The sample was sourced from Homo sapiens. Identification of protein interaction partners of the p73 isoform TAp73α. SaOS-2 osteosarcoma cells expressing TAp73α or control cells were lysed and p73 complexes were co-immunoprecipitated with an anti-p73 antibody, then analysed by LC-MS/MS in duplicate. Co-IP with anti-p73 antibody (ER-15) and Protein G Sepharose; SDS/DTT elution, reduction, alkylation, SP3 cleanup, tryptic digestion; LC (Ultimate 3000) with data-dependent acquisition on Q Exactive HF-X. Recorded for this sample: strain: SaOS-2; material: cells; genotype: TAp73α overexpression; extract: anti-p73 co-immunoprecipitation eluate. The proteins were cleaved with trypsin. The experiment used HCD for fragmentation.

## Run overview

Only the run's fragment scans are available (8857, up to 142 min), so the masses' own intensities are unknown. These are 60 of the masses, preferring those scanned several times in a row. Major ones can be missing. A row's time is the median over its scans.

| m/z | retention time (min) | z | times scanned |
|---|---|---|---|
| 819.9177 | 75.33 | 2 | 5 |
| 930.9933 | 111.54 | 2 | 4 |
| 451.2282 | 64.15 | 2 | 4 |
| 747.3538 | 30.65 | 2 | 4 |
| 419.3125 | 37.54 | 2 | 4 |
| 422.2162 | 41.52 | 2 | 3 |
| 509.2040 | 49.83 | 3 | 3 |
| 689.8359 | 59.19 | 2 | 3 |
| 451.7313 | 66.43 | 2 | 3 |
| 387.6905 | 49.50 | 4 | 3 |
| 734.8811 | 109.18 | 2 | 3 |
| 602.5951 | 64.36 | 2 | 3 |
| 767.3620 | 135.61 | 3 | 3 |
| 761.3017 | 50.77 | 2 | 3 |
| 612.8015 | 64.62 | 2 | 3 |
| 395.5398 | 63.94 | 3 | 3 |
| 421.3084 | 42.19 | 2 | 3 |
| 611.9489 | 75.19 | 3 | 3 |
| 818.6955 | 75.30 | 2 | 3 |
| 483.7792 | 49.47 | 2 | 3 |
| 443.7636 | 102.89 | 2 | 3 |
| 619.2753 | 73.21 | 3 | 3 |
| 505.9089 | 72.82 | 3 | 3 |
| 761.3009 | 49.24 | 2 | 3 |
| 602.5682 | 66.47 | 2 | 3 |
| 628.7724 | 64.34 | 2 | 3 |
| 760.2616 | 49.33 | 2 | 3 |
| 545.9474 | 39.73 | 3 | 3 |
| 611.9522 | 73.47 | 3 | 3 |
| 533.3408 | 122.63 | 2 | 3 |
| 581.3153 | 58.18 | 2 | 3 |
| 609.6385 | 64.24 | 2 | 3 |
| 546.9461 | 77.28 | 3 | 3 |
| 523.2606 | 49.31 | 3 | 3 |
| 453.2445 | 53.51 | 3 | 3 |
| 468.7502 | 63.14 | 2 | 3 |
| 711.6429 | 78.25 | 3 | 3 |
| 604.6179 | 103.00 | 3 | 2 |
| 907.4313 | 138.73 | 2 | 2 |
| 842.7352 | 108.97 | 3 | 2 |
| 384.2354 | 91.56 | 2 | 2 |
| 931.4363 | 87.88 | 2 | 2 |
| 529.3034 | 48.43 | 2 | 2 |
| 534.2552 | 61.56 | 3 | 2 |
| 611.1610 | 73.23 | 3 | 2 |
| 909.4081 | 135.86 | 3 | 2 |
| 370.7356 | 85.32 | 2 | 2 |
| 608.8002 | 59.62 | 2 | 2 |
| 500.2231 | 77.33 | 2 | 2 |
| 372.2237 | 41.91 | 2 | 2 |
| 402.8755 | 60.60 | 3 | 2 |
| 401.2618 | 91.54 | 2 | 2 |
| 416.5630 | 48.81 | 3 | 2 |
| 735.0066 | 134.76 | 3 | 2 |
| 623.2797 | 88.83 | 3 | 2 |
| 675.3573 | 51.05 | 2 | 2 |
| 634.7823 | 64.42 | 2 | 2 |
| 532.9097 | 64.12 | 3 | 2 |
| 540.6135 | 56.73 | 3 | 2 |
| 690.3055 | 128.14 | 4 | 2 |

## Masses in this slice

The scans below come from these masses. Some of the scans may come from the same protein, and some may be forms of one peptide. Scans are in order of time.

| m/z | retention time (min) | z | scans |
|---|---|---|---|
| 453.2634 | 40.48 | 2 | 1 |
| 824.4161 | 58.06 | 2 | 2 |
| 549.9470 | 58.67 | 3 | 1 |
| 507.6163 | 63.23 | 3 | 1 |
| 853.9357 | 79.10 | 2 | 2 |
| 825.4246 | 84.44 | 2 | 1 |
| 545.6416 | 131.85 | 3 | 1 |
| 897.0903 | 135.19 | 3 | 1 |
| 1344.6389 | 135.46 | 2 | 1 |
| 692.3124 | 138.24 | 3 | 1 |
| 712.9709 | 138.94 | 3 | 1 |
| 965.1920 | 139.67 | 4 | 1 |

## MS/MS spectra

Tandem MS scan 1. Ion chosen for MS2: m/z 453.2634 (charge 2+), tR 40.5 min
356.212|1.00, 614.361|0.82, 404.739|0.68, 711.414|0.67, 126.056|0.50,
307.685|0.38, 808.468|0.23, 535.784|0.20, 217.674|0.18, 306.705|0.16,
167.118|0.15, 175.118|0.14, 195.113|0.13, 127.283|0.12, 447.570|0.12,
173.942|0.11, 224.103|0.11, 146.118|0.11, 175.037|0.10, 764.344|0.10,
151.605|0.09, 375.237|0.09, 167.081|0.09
Proposed peptides:
1. PPPPGTAIR [99%]
From: Tumor protein p73 (TP73, O15350)
Identified fragments: y1 +R at 175.118 | y6 at 614.361 | y6^2 at 307.685 | y7 +P at 711.414 | y7^2 at 356.212 | y8 +P at 808.468 | y8^2 at 404.739 | b2 +PP at 195.113 | a2 at 167.118

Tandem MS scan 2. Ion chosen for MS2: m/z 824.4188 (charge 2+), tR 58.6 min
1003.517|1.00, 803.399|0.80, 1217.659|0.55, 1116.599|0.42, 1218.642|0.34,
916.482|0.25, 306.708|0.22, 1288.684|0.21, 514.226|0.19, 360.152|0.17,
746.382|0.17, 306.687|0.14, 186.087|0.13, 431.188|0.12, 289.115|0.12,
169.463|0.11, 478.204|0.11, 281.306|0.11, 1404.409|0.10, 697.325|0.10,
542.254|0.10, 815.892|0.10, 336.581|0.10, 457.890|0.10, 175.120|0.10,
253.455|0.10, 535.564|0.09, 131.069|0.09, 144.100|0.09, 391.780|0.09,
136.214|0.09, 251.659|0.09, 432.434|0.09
Proposed peptides:
1. SSNAATISIGGSGELQR [99%]
From: Tumor protein p73 (TP73, O15350)
Identified fragments: y1 +R at 175.120 | y7 at 746.382 | y8 +G at 803.399 | y9 +I at 916.482 | y10 +S at 1003.517 | y11 +I at 1116.599 | y12 +T at 1217.659 | y13 +A at 1288.684 | b3 +SSN at 289.115 | b4 +A at 360.152 | b5 +A at 431.188 | b6-18 at 514.226 | NA internal at 186.087

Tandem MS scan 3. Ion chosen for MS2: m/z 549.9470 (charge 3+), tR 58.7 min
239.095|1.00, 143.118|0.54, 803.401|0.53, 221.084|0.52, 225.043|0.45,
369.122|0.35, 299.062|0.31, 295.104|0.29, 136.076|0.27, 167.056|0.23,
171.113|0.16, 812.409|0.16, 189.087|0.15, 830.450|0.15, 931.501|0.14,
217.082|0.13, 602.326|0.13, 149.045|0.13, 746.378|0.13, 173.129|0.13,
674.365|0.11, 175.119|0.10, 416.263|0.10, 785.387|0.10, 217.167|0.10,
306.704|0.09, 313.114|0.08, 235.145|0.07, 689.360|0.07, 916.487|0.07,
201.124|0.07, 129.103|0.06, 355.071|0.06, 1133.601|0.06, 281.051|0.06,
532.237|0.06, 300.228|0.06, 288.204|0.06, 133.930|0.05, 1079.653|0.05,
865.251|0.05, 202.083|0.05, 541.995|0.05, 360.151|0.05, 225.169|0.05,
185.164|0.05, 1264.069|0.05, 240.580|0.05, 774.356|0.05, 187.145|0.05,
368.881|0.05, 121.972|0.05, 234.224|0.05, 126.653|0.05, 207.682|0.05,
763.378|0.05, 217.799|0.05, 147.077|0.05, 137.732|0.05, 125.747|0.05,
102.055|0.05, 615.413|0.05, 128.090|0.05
Same neutral mass as scan 2, in a different charge state and at about the same time. The peaks in common include that scan's b4, y1, y7, y8 and y9.
Proposed peptides:
1. SSNAATISIGGSGELQR [99%]
From: Tumor protein p73 (TP73, O15350)
Identified fragments: y1 +R at 175.119 | y3 +LQ at 416.263 | y5 +GE at 602.326 | y6 +S at 689.360 | y7 +G at 746.378 | y8 +G at 803.401 | y9 +I at 916.487 | b4 at 360.151 | b6 +AT at 532.237 | y8-18 at 785.387 | a2 at 147.077 | imm E at 102.055

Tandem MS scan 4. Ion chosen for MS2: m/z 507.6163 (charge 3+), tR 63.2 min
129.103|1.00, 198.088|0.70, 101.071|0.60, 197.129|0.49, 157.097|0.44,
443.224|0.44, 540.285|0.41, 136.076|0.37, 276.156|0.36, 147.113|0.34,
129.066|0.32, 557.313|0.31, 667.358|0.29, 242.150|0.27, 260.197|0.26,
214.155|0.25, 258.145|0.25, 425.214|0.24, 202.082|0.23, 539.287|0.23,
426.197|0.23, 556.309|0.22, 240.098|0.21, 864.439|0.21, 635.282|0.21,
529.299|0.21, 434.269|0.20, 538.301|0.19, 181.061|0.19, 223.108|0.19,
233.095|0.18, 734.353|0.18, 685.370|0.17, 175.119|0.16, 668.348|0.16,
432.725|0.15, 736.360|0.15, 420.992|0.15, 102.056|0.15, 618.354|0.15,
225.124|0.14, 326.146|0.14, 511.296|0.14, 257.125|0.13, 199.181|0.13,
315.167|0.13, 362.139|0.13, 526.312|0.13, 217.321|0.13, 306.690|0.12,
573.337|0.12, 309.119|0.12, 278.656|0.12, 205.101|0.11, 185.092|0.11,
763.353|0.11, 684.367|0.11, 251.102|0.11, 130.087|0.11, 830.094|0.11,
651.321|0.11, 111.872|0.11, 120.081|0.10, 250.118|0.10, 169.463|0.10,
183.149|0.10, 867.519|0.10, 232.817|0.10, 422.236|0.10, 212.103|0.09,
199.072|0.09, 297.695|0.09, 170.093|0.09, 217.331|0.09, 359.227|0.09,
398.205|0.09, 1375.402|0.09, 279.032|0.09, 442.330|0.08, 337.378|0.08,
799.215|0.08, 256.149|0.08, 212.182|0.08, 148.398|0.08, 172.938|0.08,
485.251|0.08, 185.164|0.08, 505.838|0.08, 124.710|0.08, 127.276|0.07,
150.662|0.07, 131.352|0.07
Proposed peptides:
1. GVEPSPSPIKPGDIK [95%]
From: Ubiquitin recognition factor in ER-associated degradation protein 1 (UFD1, Q92890)
Identified fragments: y1 +K at 147.113 | y2 +I at 260.197 | y5 +PGD at 529.299 | y8^2 +PIK at 434.269 | y10^2 +PS at 526.312 | y12^2 +PS at 618.354 | b2 +GV at 157.097 | b9 at 864.439 | y1-17 at 130.087 | y5-18^2 at 256.149 | a2 at 129.103 | a3 at 258.145 | KPGD internal at 398.205 | imm E at 102.056

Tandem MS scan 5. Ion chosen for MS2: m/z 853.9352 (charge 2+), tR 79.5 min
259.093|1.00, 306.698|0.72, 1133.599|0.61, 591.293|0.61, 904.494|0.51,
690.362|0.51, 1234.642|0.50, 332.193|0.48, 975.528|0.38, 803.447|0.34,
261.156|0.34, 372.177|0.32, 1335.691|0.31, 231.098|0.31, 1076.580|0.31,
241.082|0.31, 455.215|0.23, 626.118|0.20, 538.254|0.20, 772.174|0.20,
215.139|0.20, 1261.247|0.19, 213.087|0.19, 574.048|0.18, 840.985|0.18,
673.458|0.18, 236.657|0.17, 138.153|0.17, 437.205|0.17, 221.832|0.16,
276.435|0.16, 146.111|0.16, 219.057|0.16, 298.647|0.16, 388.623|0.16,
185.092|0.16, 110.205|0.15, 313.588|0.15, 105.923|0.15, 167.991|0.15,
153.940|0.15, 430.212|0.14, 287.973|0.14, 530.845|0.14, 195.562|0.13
Proposed peptides:
1. EELTTGTATIVC[+57.0215]VANK [99%]
Identified fragments: y2 +NK at 261.156 | y3 +A at 332.193 | y5 +C[+57.0215]V at 591.293 | y6 +V at 690.362 | y7 +I at 803.447 | y8 +T at 904.494 | y9 +A at 975.528 | y10 +T at 1076.580 | y11 +G at 1133.599 | y12 +T at 1234.642 | y13 +T at 1335.691 | b2 +EE at 259.093 | b3 +L at 372.177 | b2-18 at 241.082 | b4-18 at 455.215 | a2 at 231.098 | LT internal at 215.139 | VC[+57.0215]VA internal at 430.212

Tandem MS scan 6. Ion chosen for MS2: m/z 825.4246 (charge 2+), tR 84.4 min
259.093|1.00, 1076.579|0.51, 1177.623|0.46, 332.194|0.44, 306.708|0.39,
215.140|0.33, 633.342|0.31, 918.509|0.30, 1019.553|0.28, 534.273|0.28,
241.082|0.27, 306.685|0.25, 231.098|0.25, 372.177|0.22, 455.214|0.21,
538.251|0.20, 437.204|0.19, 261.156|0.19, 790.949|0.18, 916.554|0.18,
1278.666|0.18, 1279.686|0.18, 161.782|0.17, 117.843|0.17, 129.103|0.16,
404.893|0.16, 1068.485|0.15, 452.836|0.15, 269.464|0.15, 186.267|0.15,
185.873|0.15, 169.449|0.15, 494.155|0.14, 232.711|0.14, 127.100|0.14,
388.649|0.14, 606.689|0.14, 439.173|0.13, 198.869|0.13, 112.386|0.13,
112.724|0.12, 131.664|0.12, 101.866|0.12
Against scan 5, this peptide measures about 57.02 Da lighter. Shared peaks include scan 5's b2, b3, y2 and y3. Shifted by that mass: scan 5's y5 to 534.273, y6 to 633.342, y9 to 918.509, y10 to 1019.553, y11 to 1076.579.
Proposed peptides:
1. EELTTGTATIVCVANK [99%]
Identified fragments: y2 +NK at 261.156 | y3 +A at 332.194 | y5 +CV at 534.273 | y6 +V at 633.342 | y9 +ATI at 918.509 | y10 +T at 1019.553 | y11 +G at 1076.579 | y12 +T at 1177.623 | y13 +T at 1278.666 | b2 +EE at 259.093 | b3 +L at 372.177 | y1-18 at 129.103 | b2-18 at 241.082 | b4-18 at 455.214 | a2 at 231.098 | LT internal at 215.140

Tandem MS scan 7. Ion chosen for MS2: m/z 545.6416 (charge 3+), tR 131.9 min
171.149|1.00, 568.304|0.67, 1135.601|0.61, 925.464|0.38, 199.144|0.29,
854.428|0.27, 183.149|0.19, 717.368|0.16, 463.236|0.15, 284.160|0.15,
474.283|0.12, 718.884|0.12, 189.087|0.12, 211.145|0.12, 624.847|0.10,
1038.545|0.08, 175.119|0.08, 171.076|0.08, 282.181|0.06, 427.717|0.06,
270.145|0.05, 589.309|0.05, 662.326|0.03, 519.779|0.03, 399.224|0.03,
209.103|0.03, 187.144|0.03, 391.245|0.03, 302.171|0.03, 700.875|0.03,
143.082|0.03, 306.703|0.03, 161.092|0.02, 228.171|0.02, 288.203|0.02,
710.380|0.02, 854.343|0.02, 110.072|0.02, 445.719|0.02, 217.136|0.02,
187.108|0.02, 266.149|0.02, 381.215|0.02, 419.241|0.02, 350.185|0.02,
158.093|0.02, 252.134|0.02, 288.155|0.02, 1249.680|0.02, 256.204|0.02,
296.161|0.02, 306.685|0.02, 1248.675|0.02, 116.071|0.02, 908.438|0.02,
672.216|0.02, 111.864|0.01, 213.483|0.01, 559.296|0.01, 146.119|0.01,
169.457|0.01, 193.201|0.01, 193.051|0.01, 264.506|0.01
Proposed peptides:
1. QQAVLLKHQERER [85%]
2. other [15%]
From: Bromodomain adjacent to zinc finger domain protein 2B (BAZ2B, Q9UIF8)
Identified fragments: y1 +R at 175.119 | y4 +ERE at 589.309 | y5 +Q at 717.368 | y6 +H at 854.428 | y6^2 at 427.717 | y1-17 at 158.093 | y5-18^2 at 350.185 | imm H at 110.072

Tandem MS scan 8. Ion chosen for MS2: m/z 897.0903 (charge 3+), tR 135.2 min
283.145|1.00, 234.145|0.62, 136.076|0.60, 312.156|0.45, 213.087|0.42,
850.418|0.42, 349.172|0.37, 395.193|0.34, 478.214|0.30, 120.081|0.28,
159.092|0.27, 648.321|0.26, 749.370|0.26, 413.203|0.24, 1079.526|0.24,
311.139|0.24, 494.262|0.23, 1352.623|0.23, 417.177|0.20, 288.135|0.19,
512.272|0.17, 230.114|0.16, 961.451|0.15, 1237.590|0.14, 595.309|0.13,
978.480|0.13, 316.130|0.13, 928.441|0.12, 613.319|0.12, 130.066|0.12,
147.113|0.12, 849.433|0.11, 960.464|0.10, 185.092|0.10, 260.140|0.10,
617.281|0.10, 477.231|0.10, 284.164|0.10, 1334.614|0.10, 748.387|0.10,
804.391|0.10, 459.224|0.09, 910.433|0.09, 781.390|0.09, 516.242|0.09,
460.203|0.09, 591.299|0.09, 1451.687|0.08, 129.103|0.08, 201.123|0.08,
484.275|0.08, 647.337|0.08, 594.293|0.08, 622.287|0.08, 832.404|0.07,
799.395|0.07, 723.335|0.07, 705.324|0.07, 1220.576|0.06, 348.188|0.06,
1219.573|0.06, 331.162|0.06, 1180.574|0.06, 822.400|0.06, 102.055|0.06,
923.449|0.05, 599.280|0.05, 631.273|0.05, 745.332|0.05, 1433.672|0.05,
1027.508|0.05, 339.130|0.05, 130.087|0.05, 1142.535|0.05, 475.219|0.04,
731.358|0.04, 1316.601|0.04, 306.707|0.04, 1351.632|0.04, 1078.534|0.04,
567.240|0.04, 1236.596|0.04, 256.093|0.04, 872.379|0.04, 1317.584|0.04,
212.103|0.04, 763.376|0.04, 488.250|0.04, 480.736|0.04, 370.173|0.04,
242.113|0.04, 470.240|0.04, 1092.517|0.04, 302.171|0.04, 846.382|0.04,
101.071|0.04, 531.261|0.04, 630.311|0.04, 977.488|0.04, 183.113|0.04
Proposed peptides:
1. YFPDVTVTWEVDGTTQTTGIEN[+0.9840]SK [98%]
Identified fragments: y1 +K at 147.113 | y2 +S at 234.145 | y3 +N[+0.9840] at 349.172 | y4 +E at 478.214 | y5 +I at 591.299 | y6 +G at 648.321 | y7 +T at 749.370 | y8 +T at 850.418 | y9 +Q at 978.480 | y10 +T at 1079.526 | y11 +T at 1180.574 | y12 +G at 1237.590 | y13 +D at 1352.623 | y14 +V at 1451.687 | b2 +YF at 311.139 | b5 +PDV at 622.287 | b6 +T at 723.335 | b7 +V at 822.400 | b8 +T at 923.449 | y1-18 at 129.103 | y1-17 at 130.087 | y3-18 at 331.162 | y4-18 at 460.203 | y6-18 at 630.311 | y7-18 at 731.358 | y8-18 at 832.404 | y9-18 at 960.464 | y9-17 at 961.451 | y9-18^2 at 480.736 | y10-18^2 at 531.261 | y12-18 at 1219.573 | y13-18 at 1334.614 | y14-18 at 1433.672 | b6-18 at 705.324 | b7-18 at 804.391 | b10-18 at 1220.576 | a2 at 283.145 | a5 at 594.293 | VT-18 internal at 183.113 | PD-28 internal at 185.092 | VT internal at 201.123 | TQ-18 internal at 212.103 | PD internal at 213.087 | TQ internal at 230.114 | TW-28 internal at 260.140 | TW internal at 288.135 | TVT internal at 302.171 | PDV internal at 312.156 | WE internal at 316.130 | PDVT internal at 413.203 | TWE internal at 417.177 | FPDV internal at 459.224 | TVTW internal at 488.250 | PDVTV internal at 512.272 | VTWE internal at 516.242 | PDVTVT internal at 613.319 | imm Q at 101.071 | imm E at 102.055 | imm F at 120.081 | imm Y at 136.076 | imm W at 159.092

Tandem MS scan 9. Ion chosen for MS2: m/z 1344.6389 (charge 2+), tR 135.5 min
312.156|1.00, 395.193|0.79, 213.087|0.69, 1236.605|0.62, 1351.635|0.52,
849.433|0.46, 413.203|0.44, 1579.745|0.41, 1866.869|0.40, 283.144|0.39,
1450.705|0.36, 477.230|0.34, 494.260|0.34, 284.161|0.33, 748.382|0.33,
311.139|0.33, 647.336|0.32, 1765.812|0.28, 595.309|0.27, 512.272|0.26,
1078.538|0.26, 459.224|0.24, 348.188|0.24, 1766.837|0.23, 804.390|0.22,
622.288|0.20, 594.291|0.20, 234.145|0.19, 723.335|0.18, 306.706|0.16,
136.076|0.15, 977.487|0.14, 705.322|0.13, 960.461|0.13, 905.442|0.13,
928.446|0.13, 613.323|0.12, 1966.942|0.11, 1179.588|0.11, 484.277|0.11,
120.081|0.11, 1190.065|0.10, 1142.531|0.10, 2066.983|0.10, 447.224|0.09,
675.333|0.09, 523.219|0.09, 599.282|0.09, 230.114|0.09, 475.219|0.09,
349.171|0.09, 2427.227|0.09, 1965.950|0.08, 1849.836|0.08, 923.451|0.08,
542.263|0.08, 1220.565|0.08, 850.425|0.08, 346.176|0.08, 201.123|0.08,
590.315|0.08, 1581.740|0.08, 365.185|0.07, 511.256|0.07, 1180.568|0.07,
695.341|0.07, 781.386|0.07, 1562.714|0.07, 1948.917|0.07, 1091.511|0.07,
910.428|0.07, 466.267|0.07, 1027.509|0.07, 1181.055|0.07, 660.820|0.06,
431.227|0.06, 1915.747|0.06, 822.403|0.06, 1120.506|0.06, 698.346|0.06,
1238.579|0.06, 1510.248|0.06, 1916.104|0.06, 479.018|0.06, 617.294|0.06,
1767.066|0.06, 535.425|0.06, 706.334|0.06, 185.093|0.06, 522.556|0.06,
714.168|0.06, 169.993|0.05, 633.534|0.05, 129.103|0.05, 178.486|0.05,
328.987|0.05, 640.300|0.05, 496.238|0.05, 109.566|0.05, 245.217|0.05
Compared with scan 8, the neutral mass is about 0.99 Da lighter. The peaks in common include scan 8's b2, b5, b6, b7, b8 and y2. Moved by the same mass: scan 8's y3 to 348.188, y4 to 477.230, y5 to 590.315, y6 to 647.336, y7 to 748.382.
Proposed peptides:
1. YFPDVTVTWEVDGTTQTTGIENSK [99%]
Identified fragments: y2 +SK at 234.145 | y3 +N at 348.188 | y4 +E at 477.230 | y5 +I at 590.315 | y6 +G at 647.336 | y7 +T at 748.382 | y8 +T at 849.433 | y9 +Q at 977.487 | y10 +T at 1078.538 | y11 +T at 1179.588 | y12 +G at 1236.605 | y13 +D at 1351.635 | y14 +V at 1450.705 | y15 +E at 1579.745 | y16 +W at 1765.812 | y17 +T at 1866.869 | y18 +V at 1965.950 | y19 +T at 2066.983 | b2 +YF at 311.139 | b4 +PD at 523.219 | b5 +V at 622.288 | b6 +T at 723.335 | b7 +V at 822.403 | b8 +T at 923.451 | b10 +WE at 1238.579 | y1-18 at 129.103 | y4-18 at 459.224 | y9-17 at 960.461 | y15-17 at 1562.714 | y17-17 at 1849.836 | y18-17 at 1948.917 | y22-18^2 at 1180.568 | y22-17^2 at 1181.055 | b6-18 at 705.322 | b7-18 at 804.390 | b8-18 at 905.442 | b9-18 at 1091.511 | b10-18 at 1220.565 | a2 at 283.144 | a5 at 594.291 | a6 at 695.341 | PD-28 internal at 185.093 | VT internal at 201.123 | PD internal at 213.087 | TQ internal at 230.114 | PDV internal at 312.156 | PDVT internal at 413.203 | PDVTV internal at 512.272 | PDVTVT internal at 613.323 | imm F at 120.081 | imm Y at 136.076 | y18 iso1 at 1966.942

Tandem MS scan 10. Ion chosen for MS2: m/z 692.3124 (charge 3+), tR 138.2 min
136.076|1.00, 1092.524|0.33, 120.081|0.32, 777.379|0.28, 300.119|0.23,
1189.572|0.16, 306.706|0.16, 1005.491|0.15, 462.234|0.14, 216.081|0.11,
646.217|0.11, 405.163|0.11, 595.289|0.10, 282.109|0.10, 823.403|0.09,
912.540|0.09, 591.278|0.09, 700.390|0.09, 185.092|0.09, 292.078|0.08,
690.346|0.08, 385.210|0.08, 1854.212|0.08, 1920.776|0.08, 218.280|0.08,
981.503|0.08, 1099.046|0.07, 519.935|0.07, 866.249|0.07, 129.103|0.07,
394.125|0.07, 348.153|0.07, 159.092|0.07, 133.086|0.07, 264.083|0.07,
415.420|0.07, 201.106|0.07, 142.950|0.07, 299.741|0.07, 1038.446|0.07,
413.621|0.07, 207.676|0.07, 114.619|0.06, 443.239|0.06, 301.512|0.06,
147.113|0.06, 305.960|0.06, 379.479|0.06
Proposed peptides:
1. C[+57.0215]MINGFYPSDISVEWEK [99%]
Identified fragments: y1 +K at 147.113 | y3 +WE at 462.234 | y4 +E at 591.278 | y5 +V at 690.346 | y6 +S at 777.379 | y8 +DI at 1005.491 | y9 +S at 1092.524 | y10 +P at 1189.572 | y10^2 at 595.289 | b2 +C[+57.0215]M at 292.078 | b3 +I at 405.163 | y1-18 at 129.103 | a2 at 264.083 | PS internal at 185.092 | PSD-18 internal at 282.109 | PSD internal at 300.119 | YPS internal at 348.153 | imm F at 120.081 | imm Y at 136.076 | imm W at 159.092

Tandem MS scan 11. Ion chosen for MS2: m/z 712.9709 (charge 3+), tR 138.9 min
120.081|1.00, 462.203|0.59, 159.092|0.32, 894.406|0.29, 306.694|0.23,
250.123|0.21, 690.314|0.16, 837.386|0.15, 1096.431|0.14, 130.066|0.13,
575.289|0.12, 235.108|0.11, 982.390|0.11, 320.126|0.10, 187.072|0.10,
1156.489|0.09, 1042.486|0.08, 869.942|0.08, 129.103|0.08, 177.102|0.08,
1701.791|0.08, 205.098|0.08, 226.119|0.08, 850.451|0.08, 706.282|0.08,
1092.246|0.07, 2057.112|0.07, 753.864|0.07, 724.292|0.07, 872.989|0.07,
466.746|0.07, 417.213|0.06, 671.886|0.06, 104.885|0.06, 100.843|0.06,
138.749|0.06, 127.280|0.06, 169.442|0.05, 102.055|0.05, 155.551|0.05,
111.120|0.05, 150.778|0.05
Proposed peptides:
1. GGPGGGPDEWADFGFDLPDCK [90%]
From: Tumor protein p73 (TP73, O15350)
Identified fragments: y2 +CK at 250.123 | y4 +PD at 462.203 | y5 +L at 575.289 | y6 +D at 690.314 | y7 +F at 837.386 | y8 +G at 894.406 | y10 +DF at 1156.489 | b9 at 724.292 | b12 +WAD at 1096.431 | y1-18 at 129.103 | b9-18 at 706.282 | FG-28 internal at 177.102 | AD internal at 187.072 | FG internal at 205.098 | DFG internal at 320.126 | imm E at 102.055 | imm F at 120.081 | imm W at 159.092

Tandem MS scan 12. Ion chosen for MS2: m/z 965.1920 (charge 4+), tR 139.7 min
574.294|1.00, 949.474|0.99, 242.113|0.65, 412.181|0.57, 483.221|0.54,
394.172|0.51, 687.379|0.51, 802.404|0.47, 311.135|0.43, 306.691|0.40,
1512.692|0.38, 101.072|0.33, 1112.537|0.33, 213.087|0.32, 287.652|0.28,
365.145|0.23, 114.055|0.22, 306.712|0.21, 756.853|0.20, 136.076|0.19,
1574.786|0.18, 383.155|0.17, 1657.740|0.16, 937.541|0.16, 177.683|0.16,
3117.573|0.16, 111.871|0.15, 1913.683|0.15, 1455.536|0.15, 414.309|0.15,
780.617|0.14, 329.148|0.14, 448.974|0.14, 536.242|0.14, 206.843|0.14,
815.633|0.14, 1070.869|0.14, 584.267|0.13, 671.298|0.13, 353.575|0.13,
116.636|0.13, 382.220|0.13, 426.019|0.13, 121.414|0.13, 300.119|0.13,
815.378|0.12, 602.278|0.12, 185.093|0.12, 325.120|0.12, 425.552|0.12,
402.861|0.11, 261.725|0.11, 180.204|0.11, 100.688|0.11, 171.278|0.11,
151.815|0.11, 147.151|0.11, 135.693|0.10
Proposed peptides:
1. [+42.0106]-AQSTATSPDGGTTFEHLWSSLEPDSTYFDLPQSSR [90%]
From: Tumor protein p73 (TP73, O15350)
Identified fragments: y5 at 574.294 | y5^2 at 287.652 | y6 +L at 687.379 | y7 +D at 802.404 | y8 +F at 949.474 | y9 +Y at 1112.537 | y13 at 1512.692 | y13^2 at 756.853 | b1 +[+42.0106]-A at 114.055 | b2 +Q at 242.113 | b3 +S at 329.148 | b6 +TAT at 602.278 | b3-18 at 311.135 | b4-18 at 412.181 | b5-18 at 483.221 | b6-18 at 584.267 | b7-18 at 671.298 | SP internal at 185.093 | PD internal at 213.087 | SPD internal at 300.119 | imm Q at 101.072 | imm Y at 136.076

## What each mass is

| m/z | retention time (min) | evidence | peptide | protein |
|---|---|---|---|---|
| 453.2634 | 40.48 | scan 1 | PPPPGTAIR | TP73 |
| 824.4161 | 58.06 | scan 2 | SSNAATISIGGSGELQR | TP73 |
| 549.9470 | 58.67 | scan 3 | SSNAATISIGGSGELQR | TP73 |
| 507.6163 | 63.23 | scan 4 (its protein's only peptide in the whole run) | GVEPSPSPIKPGDIK | UFD1 (rests on one peptide) |
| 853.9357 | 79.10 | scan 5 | EELTTGTATIVC[+57.0215]VANK | - |
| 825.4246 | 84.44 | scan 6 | EELTTGTATIVCVANK | - |
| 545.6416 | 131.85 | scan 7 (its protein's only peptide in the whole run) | QQAVLLKHQERER | BAZ2B (rests on one peptide) |
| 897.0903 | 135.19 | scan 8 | YFPDVTVTWEVDGTTQTTGIEN[+0.9840]SK | - |
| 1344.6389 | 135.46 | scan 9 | YFPDVTVTWEVDGTTQTTGIENSK | - |
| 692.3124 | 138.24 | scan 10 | C[+57.0215]MINGFYPSDISVEWEK | - |
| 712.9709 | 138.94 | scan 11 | GGPGGGPDEWADFGFDLPDCK | TP73 |
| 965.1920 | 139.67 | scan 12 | [+42.0106]-AQSTATSPDGGTTFEHLWSSLEPDSTYFDLPQSSR | TP73 |

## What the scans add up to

- Scans 1, 2, 3, 11 and 12: 4 peptides of Tumor protein p73 (TP73, O15350). These scans cover residues 2-36, 168-176, 563-579 and 600-620 of its 636 residues.